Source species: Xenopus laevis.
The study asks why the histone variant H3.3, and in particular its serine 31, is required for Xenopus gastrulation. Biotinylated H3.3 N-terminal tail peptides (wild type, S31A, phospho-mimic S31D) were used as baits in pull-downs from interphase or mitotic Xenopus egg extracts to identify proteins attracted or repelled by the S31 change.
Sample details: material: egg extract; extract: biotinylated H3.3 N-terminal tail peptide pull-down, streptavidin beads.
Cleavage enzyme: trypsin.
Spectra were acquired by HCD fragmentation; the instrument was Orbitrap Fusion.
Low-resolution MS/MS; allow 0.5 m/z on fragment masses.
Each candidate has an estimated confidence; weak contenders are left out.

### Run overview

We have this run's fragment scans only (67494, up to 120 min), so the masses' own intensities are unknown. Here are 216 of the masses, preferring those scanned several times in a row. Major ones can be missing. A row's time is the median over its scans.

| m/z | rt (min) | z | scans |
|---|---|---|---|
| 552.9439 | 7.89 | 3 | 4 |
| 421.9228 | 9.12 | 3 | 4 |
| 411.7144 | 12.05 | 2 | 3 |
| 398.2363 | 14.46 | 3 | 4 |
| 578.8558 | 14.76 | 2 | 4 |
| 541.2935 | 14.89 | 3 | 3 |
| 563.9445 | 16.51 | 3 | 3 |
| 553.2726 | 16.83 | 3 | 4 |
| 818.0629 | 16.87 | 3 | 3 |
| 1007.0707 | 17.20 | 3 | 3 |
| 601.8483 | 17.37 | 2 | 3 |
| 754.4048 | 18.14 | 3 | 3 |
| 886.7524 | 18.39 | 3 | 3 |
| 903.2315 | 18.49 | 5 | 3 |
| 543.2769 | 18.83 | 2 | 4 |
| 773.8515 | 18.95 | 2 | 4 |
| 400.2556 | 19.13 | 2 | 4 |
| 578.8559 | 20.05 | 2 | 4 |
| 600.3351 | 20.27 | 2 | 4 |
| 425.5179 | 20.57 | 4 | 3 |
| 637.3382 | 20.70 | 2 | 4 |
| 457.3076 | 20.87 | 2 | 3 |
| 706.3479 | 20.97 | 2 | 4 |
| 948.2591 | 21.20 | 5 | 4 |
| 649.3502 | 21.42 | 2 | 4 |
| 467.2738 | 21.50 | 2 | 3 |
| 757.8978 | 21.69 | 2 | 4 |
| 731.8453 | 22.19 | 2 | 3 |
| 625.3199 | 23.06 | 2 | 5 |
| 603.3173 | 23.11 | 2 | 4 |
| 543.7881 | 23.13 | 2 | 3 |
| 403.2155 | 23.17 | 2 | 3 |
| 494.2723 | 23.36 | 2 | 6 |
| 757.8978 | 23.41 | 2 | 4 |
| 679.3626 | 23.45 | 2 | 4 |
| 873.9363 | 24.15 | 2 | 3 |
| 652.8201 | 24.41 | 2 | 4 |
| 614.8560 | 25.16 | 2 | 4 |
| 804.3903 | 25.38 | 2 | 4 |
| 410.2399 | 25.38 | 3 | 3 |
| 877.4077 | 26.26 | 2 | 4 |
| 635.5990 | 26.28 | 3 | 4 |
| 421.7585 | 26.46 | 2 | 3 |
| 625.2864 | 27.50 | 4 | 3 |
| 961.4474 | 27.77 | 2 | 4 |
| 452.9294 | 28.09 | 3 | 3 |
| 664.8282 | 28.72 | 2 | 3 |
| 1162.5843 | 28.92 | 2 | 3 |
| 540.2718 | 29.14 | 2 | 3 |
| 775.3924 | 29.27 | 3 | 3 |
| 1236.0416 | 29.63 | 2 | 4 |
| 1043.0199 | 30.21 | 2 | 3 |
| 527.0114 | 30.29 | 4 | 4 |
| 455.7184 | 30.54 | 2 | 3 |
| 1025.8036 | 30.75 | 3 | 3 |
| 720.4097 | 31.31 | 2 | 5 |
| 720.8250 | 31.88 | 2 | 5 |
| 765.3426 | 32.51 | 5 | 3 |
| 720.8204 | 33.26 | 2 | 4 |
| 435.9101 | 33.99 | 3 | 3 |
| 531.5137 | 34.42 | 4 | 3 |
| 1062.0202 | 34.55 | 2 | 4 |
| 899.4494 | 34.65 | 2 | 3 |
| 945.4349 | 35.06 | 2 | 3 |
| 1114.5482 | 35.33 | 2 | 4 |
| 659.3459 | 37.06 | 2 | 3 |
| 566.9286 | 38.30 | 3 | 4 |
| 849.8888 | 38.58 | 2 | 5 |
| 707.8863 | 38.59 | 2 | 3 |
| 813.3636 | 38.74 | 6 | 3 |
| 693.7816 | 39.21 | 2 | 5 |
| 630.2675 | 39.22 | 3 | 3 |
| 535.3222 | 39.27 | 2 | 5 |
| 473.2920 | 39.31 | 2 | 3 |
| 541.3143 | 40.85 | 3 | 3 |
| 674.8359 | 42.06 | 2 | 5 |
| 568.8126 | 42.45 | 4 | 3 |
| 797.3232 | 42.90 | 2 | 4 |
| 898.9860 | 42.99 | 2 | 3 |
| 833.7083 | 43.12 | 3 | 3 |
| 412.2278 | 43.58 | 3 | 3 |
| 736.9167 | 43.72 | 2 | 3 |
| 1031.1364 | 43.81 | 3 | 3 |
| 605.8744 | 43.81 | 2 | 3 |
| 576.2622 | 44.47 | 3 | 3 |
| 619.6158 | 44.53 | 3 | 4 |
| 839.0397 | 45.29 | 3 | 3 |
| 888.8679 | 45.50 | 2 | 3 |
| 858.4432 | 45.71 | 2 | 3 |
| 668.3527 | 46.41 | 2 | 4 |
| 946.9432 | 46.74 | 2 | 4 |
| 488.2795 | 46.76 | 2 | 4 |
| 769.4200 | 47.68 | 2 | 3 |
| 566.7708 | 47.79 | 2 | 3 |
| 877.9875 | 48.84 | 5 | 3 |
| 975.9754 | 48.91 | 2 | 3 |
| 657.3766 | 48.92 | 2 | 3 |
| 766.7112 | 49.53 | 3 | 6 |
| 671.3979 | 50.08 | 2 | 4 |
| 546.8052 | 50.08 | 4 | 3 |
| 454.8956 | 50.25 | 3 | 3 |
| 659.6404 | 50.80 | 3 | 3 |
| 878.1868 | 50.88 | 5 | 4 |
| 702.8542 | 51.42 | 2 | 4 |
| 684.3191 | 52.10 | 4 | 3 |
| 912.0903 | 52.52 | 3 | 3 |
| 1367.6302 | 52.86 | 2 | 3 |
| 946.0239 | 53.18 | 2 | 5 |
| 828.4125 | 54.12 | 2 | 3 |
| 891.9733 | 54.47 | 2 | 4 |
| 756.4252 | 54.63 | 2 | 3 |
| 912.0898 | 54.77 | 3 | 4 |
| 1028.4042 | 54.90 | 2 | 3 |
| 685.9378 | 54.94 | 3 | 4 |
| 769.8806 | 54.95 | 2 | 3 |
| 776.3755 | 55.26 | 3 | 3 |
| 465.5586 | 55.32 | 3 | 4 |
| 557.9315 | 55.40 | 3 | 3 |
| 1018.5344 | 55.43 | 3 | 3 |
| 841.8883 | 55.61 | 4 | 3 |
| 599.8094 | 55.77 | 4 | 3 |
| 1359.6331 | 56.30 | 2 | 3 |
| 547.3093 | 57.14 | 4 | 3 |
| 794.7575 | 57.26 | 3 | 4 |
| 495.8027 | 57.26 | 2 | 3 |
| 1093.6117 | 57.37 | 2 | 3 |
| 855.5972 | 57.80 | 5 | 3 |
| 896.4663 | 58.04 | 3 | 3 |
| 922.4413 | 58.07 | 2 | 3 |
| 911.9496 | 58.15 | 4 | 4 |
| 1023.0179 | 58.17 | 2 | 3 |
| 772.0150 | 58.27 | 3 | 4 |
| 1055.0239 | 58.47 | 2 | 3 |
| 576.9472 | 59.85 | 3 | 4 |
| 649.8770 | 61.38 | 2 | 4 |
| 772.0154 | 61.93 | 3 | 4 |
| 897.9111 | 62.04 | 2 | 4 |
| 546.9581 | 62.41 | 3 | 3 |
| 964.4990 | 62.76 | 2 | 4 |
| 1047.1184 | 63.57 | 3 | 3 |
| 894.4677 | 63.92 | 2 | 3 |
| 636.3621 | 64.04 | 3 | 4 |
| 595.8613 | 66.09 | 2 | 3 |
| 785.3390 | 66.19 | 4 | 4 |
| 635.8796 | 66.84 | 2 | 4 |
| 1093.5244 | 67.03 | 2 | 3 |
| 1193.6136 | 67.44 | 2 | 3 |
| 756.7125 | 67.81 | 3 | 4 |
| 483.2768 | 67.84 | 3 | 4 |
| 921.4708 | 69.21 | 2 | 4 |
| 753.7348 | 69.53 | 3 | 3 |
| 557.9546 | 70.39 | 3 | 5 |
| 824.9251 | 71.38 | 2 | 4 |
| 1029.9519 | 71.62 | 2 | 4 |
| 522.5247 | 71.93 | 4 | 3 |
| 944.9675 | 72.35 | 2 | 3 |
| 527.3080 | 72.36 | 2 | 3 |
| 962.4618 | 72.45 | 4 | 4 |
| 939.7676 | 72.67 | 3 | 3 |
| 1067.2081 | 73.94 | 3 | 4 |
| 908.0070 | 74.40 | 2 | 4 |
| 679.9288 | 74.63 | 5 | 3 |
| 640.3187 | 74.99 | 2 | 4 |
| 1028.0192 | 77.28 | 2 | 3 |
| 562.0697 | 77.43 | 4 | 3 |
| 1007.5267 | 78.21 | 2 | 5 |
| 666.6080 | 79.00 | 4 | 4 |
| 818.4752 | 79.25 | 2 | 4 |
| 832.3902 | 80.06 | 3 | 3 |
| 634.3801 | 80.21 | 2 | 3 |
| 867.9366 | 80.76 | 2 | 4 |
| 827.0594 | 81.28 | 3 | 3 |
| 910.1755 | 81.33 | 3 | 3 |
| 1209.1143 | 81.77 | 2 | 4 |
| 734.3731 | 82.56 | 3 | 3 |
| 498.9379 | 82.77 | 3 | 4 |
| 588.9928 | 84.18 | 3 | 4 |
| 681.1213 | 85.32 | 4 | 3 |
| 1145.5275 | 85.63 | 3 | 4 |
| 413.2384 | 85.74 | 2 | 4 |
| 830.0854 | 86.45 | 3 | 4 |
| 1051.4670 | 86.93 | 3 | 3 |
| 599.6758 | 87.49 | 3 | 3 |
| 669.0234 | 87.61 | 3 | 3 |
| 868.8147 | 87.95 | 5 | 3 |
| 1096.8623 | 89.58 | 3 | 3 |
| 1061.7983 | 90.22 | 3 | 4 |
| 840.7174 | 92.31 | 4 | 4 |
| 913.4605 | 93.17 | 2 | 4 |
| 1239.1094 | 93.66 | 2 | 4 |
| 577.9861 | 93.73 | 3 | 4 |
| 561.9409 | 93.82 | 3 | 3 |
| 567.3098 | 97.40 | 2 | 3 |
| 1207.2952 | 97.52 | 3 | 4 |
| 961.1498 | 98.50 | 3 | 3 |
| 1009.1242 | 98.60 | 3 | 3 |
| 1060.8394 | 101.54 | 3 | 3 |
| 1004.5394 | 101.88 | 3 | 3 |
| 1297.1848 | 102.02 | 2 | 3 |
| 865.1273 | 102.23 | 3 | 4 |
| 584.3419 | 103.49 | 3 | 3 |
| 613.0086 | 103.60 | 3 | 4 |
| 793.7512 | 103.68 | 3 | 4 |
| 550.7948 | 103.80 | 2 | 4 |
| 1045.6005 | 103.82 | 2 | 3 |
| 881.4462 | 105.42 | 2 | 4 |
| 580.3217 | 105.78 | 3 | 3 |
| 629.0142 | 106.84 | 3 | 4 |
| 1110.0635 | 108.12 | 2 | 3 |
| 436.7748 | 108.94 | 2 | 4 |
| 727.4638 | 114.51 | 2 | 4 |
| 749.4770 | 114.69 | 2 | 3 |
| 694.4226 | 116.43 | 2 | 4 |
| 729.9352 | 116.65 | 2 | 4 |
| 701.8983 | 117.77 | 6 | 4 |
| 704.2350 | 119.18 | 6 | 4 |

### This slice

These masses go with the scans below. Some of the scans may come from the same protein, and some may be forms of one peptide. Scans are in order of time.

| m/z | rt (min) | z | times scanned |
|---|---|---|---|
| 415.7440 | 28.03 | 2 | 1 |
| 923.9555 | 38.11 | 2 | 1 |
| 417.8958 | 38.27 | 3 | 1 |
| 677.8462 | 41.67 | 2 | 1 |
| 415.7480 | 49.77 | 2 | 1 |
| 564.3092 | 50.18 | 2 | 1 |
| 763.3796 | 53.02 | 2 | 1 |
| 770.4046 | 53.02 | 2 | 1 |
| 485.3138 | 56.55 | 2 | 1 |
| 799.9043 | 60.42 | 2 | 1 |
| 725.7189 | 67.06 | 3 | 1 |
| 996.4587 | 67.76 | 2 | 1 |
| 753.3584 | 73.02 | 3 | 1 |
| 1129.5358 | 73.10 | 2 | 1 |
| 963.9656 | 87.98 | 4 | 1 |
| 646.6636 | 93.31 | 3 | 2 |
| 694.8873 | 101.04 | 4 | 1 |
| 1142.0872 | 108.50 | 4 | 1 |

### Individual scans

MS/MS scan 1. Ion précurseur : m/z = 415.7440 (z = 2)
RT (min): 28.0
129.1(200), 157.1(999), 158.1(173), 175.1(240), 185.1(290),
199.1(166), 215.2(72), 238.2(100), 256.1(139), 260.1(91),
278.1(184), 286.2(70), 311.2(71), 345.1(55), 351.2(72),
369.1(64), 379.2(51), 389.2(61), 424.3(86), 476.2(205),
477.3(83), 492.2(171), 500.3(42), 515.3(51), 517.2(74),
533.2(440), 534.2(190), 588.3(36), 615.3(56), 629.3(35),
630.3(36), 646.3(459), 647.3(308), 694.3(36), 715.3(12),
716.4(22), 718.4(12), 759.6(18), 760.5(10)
Plausible peptides:
1) ALLGPTMK	almost certain
Ion assignments: 129.1 [y1-H2O], 157.1 [a2], 185.1 [b2], 260.1 [y2-H2O], 278.1 [y2], 379.2 [y3], 424.3 [a5], 476.2 [y4], 477.3 [y4 M+1], 515.3 [y5-H2O], 533.2 [y5], 534.2 [y5 M+1], 629.3 [y6-NH3], 646.3 [y6]

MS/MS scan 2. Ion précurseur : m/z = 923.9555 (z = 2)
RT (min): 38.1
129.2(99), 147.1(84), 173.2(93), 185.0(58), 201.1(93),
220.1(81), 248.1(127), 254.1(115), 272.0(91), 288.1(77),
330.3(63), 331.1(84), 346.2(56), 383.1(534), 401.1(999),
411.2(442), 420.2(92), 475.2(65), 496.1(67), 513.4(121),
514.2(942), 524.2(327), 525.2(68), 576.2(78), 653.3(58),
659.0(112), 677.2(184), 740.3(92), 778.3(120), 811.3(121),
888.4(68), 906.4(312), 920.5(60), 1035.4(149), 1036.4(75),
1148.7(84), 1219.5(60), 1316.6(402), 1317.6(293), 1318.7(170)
Plausible peptides:
1) SLSDQPAIDTATATEQAK	almost certain
Ion assignments: 129.2 [y1-H2O], 147.1 [y1], 173.2 [a2], 201.1 [b2], 288.1 [b3], 346.2 [y3], 475.2 [y4], 513.4 [b5-H2O], 514.2 [b5-NH3], 576.2 [y5], 659.0 [y13²⁺], 920.5 [y9], 1035.4 [y10], 1036.4 [y10 M+1], 1148.7 [y11], 1219.5 [y12], 1316.6 [y13], 1317.6 [y13 M+1]

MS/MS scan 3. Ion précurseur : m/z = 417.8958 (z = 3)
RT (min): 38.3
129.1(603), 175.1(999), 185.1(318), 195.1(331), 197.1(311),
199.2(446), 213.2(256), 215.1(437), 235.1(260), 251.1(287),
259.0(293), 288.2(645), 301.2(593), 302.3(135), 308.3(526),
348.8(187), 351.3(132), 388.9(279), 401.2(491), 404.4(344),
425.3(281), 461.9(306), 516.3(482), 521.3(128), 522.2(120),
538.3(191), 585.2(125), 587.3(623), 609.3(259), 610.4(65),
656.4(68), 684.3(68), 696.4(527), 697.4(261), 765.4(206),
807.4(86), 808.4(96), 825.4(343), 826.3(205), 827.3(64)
Plausible peptides:
1) ELSPESALHIR	almost certain
Ion assignments: 175.1 [y1], 213.2 [y3²⁺], 215.1 [a2], 288.2 [y2], 308.3 [y8³⁺], 348.8 [y6²⁺ or b7-H2O²⁺], 425.3 [y3], 461.9 [y8²⁺], 521.3 [y4-NH3], 538.3 [y4], 609.3 [y5], 610.4 [y5 M+1], 696.4 [y6], 697.4 [y6 M+1], 807.4 [y7-H2O], 808.4 [y7-NH3], 825.4 [y7], 826.3 [y7 M+1]

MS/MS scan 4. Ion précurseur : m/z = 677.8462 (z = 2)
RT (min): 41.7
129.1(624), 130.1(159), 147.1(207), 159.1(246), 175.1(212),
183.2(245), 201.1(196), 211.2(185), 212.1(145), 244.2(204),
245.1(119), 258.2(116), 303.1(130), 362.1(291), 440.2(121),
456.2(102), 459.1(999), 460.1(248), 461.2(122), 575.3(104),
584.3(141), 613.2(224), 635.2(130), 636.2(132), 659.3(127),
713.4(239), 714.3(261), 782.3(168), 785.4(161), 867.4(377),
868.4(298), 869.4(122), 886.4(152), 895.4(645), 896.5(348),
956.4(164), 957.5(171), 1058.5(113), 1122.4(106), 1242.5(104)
Plausible peptides:
1) KPAVEM[Oxidation]DKHQR	less likely
2) QTASAPQDPRQR	less likely
Ion assignments for the leading candidate: 175.1 [y1], 303.1 [y2], 440.2 [y3], 1058.5 [y8]

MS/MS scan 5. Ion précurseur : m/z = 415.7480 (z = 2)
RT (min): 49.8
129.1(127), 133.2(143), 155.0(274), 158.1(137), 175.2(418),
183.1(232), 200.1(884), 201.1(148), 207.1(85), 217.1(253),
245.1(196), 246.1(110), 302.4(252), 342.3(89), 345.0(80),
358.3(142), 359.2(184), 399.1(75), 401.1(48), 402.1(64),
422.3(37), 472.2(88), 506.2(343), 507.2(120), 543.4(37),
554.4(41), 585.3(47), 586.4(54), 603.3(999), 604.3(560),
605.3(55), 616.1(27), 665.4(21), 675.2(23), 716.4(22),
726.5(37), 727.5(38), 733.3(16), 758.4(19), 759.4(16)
Plausible peptides:
1) NLPFLAR	almost certain
Ion assignments: 158.1 [y1-NH3], 175.2 [y1], 200.1 [a2], 302.4 [y5²⁺], 342.3 [y3-NH3], 359.2 [y3], 472.2 [b4], 506.2 [y4], 507.2 [y4 M+1], 585.3 [b5], 586.4 [y5-NH3], 603.3 [y5], 716.4 [y6]

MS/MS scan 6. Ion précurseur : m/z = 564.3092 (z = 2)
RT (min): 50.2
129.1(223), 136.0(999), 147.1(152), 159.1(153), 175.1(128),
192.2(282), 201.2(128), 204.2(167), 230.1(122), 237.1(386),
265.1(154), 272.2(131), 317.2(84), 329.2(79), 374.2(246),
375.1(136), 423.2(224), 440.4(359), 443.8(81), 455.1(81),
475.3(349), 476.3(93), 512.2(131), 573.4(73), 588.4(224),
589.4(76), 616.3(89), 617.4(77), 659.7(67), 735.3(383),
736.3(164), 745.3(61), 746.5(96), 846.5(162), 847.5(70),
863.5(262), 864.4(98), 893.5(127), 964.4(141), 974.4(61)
Plausible peptides:
1) YTQFLTGLGK	almost certain
Ion assignments: 129.1 [y1-H2O], 147.1 [y1], 204.2 [y2], 237.1 [a2], 265.1 [b2], 317.2 [y3], 374.2 [y4], 423.2 [y8-H2O²⁺], 475.3 [y5], 476.3 [y5 M+1], 512.2 [a4], 588.4 [y6], 589.4 [y6 M+1], 735.3 [y7], 846.5 [y8-NH3], 847.5 [y8-NH3 M+1], 863.5 [y8], 864.4 [y8 M+1], 964.4 [y9 or b9-NH3]

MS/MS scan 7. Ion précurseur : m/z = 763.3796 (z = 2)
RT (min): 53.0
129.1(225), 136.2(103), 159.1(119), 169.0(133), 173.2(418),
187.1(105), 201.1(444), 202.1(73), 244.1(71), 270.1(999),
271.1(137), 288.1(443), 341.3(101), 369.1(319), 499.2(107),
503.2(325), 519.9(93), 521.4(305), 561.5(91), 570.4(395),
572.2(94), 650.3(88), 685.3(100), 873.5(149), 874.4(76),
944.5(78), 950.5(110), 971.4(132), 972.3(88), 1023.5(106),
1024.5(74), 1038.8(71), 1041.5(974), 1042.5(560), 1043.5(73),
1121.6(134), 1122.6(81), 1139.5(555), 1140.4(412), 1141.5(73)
Plausible peptides:
1) SLSVPASTLS[Phospho]PSTAK	highly likely
Ion assignments: 129.1 [y1-H2O], 173.2 [a2], 201.1 [b2], 270.1 [b3-H2O], 288.1 [b3], 369.1 [b4-H2O], 503.2 [y5], 521.4 [y11-H3PO4²⁺], 570.4 [y11²⁺], 572.2 [y6-H3PO4], 685.3 [y7-H3PO4], 873.5 [y9-H3PO4], 874.4 [y9-H3PO4 M+1], 944.5 [y10-H3PO4], 971.4 [y9], 972.3 [y9 M+1], 1023.5 [b10], 1041.5 [y11-H3PO4], 1139.5 [y11], 1140.4 [y11 M+1]

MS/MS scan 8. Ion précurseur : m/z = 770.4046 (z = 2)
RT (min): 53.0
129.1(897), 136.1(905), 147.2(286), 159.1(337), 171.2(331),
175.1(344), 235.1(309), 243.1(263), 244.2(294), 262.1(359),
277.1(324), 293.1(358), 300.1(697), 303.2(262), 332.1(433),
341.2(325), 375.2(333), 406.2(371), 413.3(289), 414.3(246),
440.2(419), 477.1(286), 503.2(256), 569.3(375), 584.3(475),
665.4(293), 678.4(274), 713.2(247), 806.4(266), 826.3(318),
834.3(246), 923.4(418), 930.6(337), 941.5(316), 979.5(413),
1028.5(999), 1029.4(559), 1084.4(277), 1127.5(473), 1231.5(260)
Plausible peptides:
1) IGELVSDIEPSQPR	almost certain
Ion assignments: 171.2 [b2], 175.1 [y1], 300.1 [b3], 413.3 [b4], 584.3 [y5], 826.3 [y7], 941.5 [y8], 1028.5 [y9], 1029.4 [y9 M+1], 1127.5 [y10]

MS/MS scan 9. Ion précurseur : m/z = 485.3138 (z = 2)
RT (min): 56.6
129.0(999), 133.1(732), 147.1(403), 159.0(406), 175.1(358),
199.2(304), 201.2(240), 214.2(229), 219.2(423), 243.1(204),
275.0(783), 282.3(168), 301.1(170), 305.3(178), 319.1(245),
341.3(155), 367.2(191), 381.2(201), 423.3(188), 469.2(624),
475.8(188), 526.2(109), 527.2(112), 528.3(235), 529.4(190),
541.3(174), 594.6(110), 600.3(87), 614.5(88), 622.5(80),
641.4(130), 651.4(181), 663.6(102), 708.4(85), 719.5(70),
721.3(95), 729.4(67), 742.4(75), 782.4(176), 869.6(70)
Plausible peptides: unidentified

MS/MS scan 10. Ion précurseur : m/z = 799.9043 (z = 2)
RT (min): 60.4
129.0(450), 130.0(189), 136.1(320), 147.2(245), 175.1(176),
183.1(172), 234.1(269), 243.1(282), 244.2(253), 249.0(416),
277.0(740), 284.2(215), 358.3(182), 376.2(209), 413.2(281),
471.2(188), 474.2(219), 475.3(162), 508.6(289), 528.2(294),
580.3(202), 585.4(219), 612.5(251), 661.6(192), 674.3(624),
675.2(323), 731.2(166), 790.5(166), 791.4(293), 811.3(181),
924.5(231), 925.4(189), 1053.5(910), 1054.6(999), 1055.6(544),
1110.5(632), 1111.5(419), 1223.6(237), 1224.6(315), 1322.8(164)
Plausible peptides:
1) EFVIGELHPDDLSK	almost certain
Ion assignments: 129.0 [y1-H2O], 147.2 [y1], 234.1 [y2], 249.0 [a2], 277.0 [b2], 376.2 [b3], 471.2 [b4-H2O], 528.2 [b5-H2O], 612.5 [y11²⁺], 674.3 [y6], 811.3 [y7], 924.5 [y8], 1053.5 [y9], 1110.5 [y10], 1111.5 [y10 M+1], 1223.6 [y11], 1322.8 [y12]

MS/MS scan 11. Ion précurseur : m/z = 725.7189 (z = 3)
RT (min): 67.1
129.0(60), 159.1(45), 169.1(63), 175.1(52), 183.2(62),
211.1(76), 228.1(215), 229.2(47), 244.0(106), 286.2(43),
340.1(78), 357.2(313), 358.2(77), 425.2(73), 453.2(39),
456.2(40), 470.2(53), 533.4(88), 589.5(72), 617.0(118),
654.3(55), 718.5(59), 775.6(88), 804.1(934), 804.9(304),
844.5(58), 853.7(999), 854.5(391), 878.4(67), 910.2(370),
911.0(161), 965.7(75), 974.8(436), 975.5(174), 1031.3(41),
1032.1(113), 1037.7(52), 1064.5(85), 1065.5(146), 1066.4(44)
Plausible peptides:
1) LNEIVGNEETVSRLEVFAR	almost certain
Ion assignments: 175.1 [y1], 211.1 [b2-NH3], 228.1 [b2], 340.1 [b3-NH3], 357.2 [b3], 358.2 [b3 M+1], 453.2 [b4-NH3], 470.2 [b4], 589.5 [y10²⁺], 718.5 [y12²⁺], 775.6 [y13²⁺], 804.1 [y14²⁺], 844.5 [y15-H2O²⁺], 853.7 [y15²⁺], 910.2 [y16²⁺], 974.8 [y17²⁺]

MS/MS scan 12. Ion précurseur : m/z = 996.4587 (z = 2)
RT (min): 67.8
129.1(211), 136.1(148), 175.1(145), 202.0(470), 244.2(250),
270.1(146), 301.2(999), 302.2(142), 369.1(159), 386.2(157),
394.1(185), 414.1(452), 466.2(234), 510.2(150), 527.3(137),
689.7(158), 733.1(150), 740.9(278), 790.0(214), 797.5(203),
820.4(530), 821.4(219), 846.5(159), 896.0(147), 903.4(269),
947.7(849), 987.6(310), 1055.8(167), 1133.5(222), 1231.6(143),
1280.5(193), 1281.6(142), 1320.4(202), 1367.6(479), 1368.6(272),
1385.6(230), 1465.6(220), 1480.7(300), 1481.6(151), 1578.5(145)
Plausible peptides:
1) SNVLLSFDDT[Phospho]PEKGSFR	almost certain
Ion assignments: 175.1 [y1], 202.0 [b2], 301.2 [b3], 386.2 [a4], 414.1 [b4], 466.2 [y4], 510.2 [b5-NH3], 527.3 [b5], 689.7 [y11²⁺], 740.9 [y13-H3PO4²⁺], 790.0 [y13²⁺], 797.5 [y14-H3PO4²⁺], 820.4 [y7], 821.4 [y7 M+1], 846.5 [y14²⁺], 896.0 [y15²⁺], 903.4 [y8-H3PO4], 947.7 [precursor-H3PO4²⁺], 987.6 [precursor-H2O²⁺], 1133.5 [y10-H3PO4], 1231.6 [y10], 1280.5 [y11-H3PO4], 1281.6 [y11-H3PO4 M+1], 1367.6 [y12-H3PO4], 1368.6 [y12-H3PO4 M+1], 1465.6 [y12], 1480.7 [y13-H3PO4], 1481.6 [y13-H3PO4 M+1], 1578.5 [y13]

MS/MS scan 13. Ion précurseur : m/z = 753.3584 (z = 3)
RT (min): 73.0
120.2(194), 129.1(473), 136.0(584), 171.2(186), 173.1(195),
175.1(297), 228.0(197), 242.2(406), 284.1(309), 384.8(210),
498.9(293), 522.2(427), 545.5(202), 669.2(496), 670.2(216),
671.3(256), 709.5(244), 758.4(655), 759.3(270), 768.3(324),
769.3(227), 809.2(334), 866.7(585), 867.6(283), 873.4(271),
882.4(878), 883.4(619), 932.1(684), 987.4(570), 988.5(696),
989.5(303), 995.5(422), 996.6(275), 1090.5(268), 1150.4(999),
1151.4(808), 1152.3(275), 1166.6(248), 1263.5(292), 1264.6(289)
Plausible peptides:
1) HVGNNFVNIIYNDSGEFYR	almost certain
Ion assignments: 120.2 [immonium F], 136.0 [immonium Y], 175.1 [y1], 384.8 [b7²⁺], 522.2 [b5], 669.2 [b6], 670.2 [b6 M+1], 671.3 [y5], 758.4 [y6], 759.3 [y6 M+1], 768.3 [b7], 873.4 [y7], 882.4 [b8], 883.4 [b8 M+1], 987.4 [y8], 995.5 [b9], 996.6 [b9 M+1], 1090.5 [b10-H2O], 1150.4 [y9], 1151.4 [y9 M+1], 1263.5 [y10], 1264.6 [y10 M+1]

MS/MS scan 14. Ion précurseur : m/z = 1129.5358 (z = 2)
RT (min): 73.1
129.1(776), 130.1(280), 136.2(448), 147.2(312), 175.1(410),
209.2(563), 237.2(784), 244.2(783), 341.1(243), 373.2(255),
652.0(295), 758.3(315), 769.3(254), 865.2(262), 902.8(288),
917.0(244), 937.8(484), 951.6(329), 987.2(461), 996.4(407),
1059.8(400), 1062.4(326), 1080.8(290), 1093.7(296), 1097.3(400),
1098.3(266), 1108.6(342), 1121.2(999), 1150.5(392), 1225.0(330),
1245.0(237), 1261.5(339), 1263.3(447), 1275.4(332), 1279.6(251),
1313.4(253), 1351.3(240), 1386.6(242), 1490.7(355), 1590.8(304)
Same neutral mass as scan 13, at another charge and at about the same time. Shared peaks include that scan's y1, y6, y8, y9 and y10.
Plausible peptides:
1) HVGNNFVNIIYNDSGEFYR	highly likely
Ion assignments: 136.2 [immonium Y], 175.1 [y1], 209.2 [a2], 237.2 [b2], 758.3 [y6], 865.2 [b8-NH3], 917.0 [y15-H2O²⁺], 987.2 [y8], 1108.6 [b10], 1150.5 [y9], 1263.3 [y10], 1490.7 [y12]

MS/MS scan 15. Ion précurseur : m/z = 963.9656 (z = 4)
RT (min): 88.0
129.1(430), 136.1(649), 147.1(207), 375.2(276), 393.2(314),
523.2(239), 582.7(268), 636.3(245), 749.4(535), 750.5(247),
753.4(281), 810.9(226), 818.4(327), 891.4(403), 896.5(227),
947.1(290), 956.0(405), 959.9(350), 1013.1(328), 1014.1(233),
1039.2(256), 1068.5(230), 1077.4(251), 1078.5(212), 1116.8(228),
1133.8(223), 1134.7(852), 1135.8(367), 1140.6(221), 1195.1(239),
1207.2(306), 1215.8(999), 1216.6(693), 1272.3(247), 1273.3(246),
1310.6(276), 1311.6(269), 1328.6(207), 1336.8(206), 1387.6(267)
Plausible peptides:
1) ATVHNLLTTTEELYNQNEFHGDEERFFELVEK	almost certain
Ion assignments: 129.1 [y1-H2O], 136.1 [immonium Y], 147.1 [y1], 375.2 [y3], 523.2 [b5], 636.3 [b6], 749.4 [b7], 750.5 [b7 M+1], 810.9 [y19³⁺], 818.4 [y13²⁺], 891.4 [y21³⁺ or y14²⁺], 956.0 [y15²⁺], 1013.1 [y16²⁺], 1077.4 [y17²⁺], 1207.2 [b21²⁺], 1215.8 [y19²⁺], 1272.3 [y20²⁺], 1310.6 [b12], 1311.6 [b12 M+1], 1336.8 [y21²⁺]

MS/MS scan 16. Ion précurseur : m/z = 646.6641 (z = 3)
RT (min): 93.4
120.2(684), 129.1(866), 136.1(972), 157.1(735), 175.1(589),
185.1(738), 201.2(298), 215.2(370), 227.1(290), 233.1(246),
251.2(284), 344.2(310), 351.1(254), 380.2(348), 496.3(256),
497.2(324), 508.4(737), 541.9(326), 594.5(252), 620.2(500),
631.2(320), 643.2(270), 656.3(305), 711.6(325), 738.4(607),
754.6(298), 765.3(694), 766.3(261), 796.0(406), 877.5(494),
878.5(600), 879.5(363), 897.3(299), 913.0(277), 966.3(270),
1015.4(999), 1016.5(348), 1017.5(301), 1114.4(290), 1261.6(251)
Plausible peptides:
1) LAYDTLFVHLFQDEAR	almost certain
Ion assignments: 120.2 [immonium F], 136.1 [immonium Y], 157.1 [a2 or y1-H2O], 175.1 [y1], 185.1 [b2], 508.4 [y8²⁺], 631.2 [y10²⁺], 738.4 [y12²⁺], 765.3 [y6], 766.3 [y6 M+1], 796.0 [y13²⁺], 877.5 [y14²⁺], 878.5 [y7], 879.5 [y7 M+1], 913.0 [y15²⁺], 1015.4 [y8], 1016.5 [y8 M+1], 1114.4 [y9], 1261.6 [y10]

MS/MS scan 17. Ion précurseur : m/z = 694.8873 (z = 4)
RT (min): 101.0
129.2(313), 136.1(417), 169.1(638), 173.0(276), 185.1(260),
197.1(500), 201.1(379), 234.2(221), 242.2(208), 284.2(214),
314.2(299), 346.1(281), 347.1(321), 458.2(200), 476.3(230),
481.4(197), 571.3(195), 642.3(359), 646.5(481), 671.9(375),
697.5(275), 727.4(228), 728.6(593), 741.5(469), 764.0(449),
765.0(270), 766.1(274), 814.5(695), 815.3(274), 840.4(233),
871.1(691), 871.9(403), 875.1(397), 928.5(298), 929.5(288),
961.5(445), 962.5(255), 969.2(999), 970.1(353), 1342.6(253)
Plausible peptides:
1) TDLQLAVVPVLTALTSYHQHLELSK	almost certain
Ion assignments: 129.2 [y1-H2O], 136.1 [immonium Y], 234.2 [y2], 347.1 [y3], 458.2 [b4], 476.3 [y4], 571.3 [b5 or y5-H2O], 642.3 [b6], 646.5 [y17³⁺], 671.9 [y11²⁺], 728.6 [y12²⁺], 741.5 [b7], 764.0 [y13²⁺], 814.5 [y14²⁺], 840.4 [b8], 871.1 [y15²⁺], 969.2 [y17²⁺], 1342.6 [y11]

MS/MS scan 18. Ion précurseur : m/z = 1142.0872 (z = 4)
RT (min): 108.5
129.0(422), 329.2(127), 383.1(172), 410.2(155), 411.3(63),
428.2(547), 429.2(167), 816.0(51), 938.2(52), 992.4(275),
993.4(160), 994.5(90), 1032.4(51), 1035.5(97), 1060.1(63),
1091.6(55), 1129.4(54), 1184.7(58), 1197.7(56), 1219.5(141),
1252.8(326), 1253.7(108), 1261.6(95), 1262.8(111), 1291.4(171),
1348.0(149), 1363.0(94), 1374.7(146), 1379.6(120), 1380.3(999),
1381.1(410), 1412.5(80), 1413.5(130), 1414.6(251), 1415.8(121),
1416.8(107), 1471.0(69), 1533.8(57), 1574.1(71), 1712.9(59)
Plausible peptides:
1) AEKVPGIDPSFVFLQLYHSPFFGDESNKPILVPNTQTFER via the M+1 peak	less likely
2) AEKVPGIDPSFVFLQLYHSPFFGDESN[Deamidated]KPILVPNTQTFER	less likely
Ion assignments for the leading candidate: 329.2 [b3], 410.2 [b4-H2O], 428.2 [b4], 429.2 [b4 M+1], 992.4 [y8], 993.4 [y8 M+1], 1060.1 [y27³⁺], 1091.6 [y9], 1379.6 [y36³⁺], 1412.5 [y24²⁺], 1414.6 [y12], 1415.8 [y12 M+1]

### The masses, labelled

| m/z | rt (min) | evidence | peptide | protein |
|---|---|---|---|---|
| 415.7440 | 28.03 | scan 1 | ALLGPTMK | Replication factor C subunit 2 (A0A974HZ04) |
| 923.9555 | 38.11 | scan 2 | SLSDQPAIDTATATEQAK | nelfe.L |
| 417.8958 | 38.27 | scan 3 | ELSPESALHIR | tsc2.L |
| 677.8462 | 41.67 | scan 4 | KPAVEM[Oxidation]DKHQR (only a guess) | - |
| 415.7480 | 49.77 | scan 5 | NLPFLAR | tsc2.L |
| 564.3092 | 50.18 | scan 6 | YTQFLTGLGK | tsc2.L |
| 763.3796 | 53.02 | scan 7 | SLSVPASTLS[Phospho]PSTAK | tsc2.L |
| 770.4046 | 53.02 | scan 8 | IGELVSDIEPSQPR | tubgcp6.L |
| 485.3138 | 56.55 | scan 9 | unknown | - |
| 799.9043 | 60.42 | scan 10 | EFVIGELHPDDLSK | cyb5a.L |
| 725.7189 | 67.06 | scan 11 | LNEIVGNEETVSRLEVFAR | Replication factor C subunit 2 (A0A974HZ04) |
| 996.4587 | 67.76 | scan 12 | SNVLLSFDDT[Phospho]PEKGSFR | tsc2.L |
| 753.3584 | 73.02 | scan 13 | HVGNNFVNIIYNDSGEFYR | tsc2.L |
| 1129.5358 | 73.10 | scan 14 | HVGNNFVNIIYNDSGEFYR | tsc2.L |
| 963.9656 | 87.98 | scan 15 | ATVHNLLTTTEELYNQNEFHGDEERFFELVEK | tsc2.L |
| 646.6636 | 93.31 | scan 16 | LAYDTLFVHLFQDEAR | tubgcp6.L |
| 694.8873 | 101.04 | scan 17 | TDLQLAVVPVLTALTSYHQHLELSK | tsc2.L |
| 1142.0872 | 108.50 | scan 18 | AEKVPGIDPSFVFLQLYHSPFFGDESNKPILVPNTQTFER via the M+1 peak (only a guess) | tsc2.L, if the peptide is right |

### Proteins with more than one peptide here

- Scans 1 and 11: 2 peptides of Replication factor C subunit 2 (XELAEV_18012800mg, A0A974HZ04). These scans cover residues 53-71 and 98-105 of its 359 residues.
- Scans 3, 5, 6, 7, 12, 13, 14, 15 and 17: 8 peptides of Tuberin (tsc2.L, A0A8J1LV85). These scans cover residues 47-57, 382-413, 759-783, 917-933, 1242-1256, 1574-1583, 1643-1661 and 1710-1716 of its 1810 residues. Scan 18 may belong here too.
- Scans 8 and 16: 2 peptides of Gamma-tubulin complex component 6 (tubgcp6.L, A0A8J0UR45). These scans cover residues 140-155 and 1249-1262 of its 1796 residues.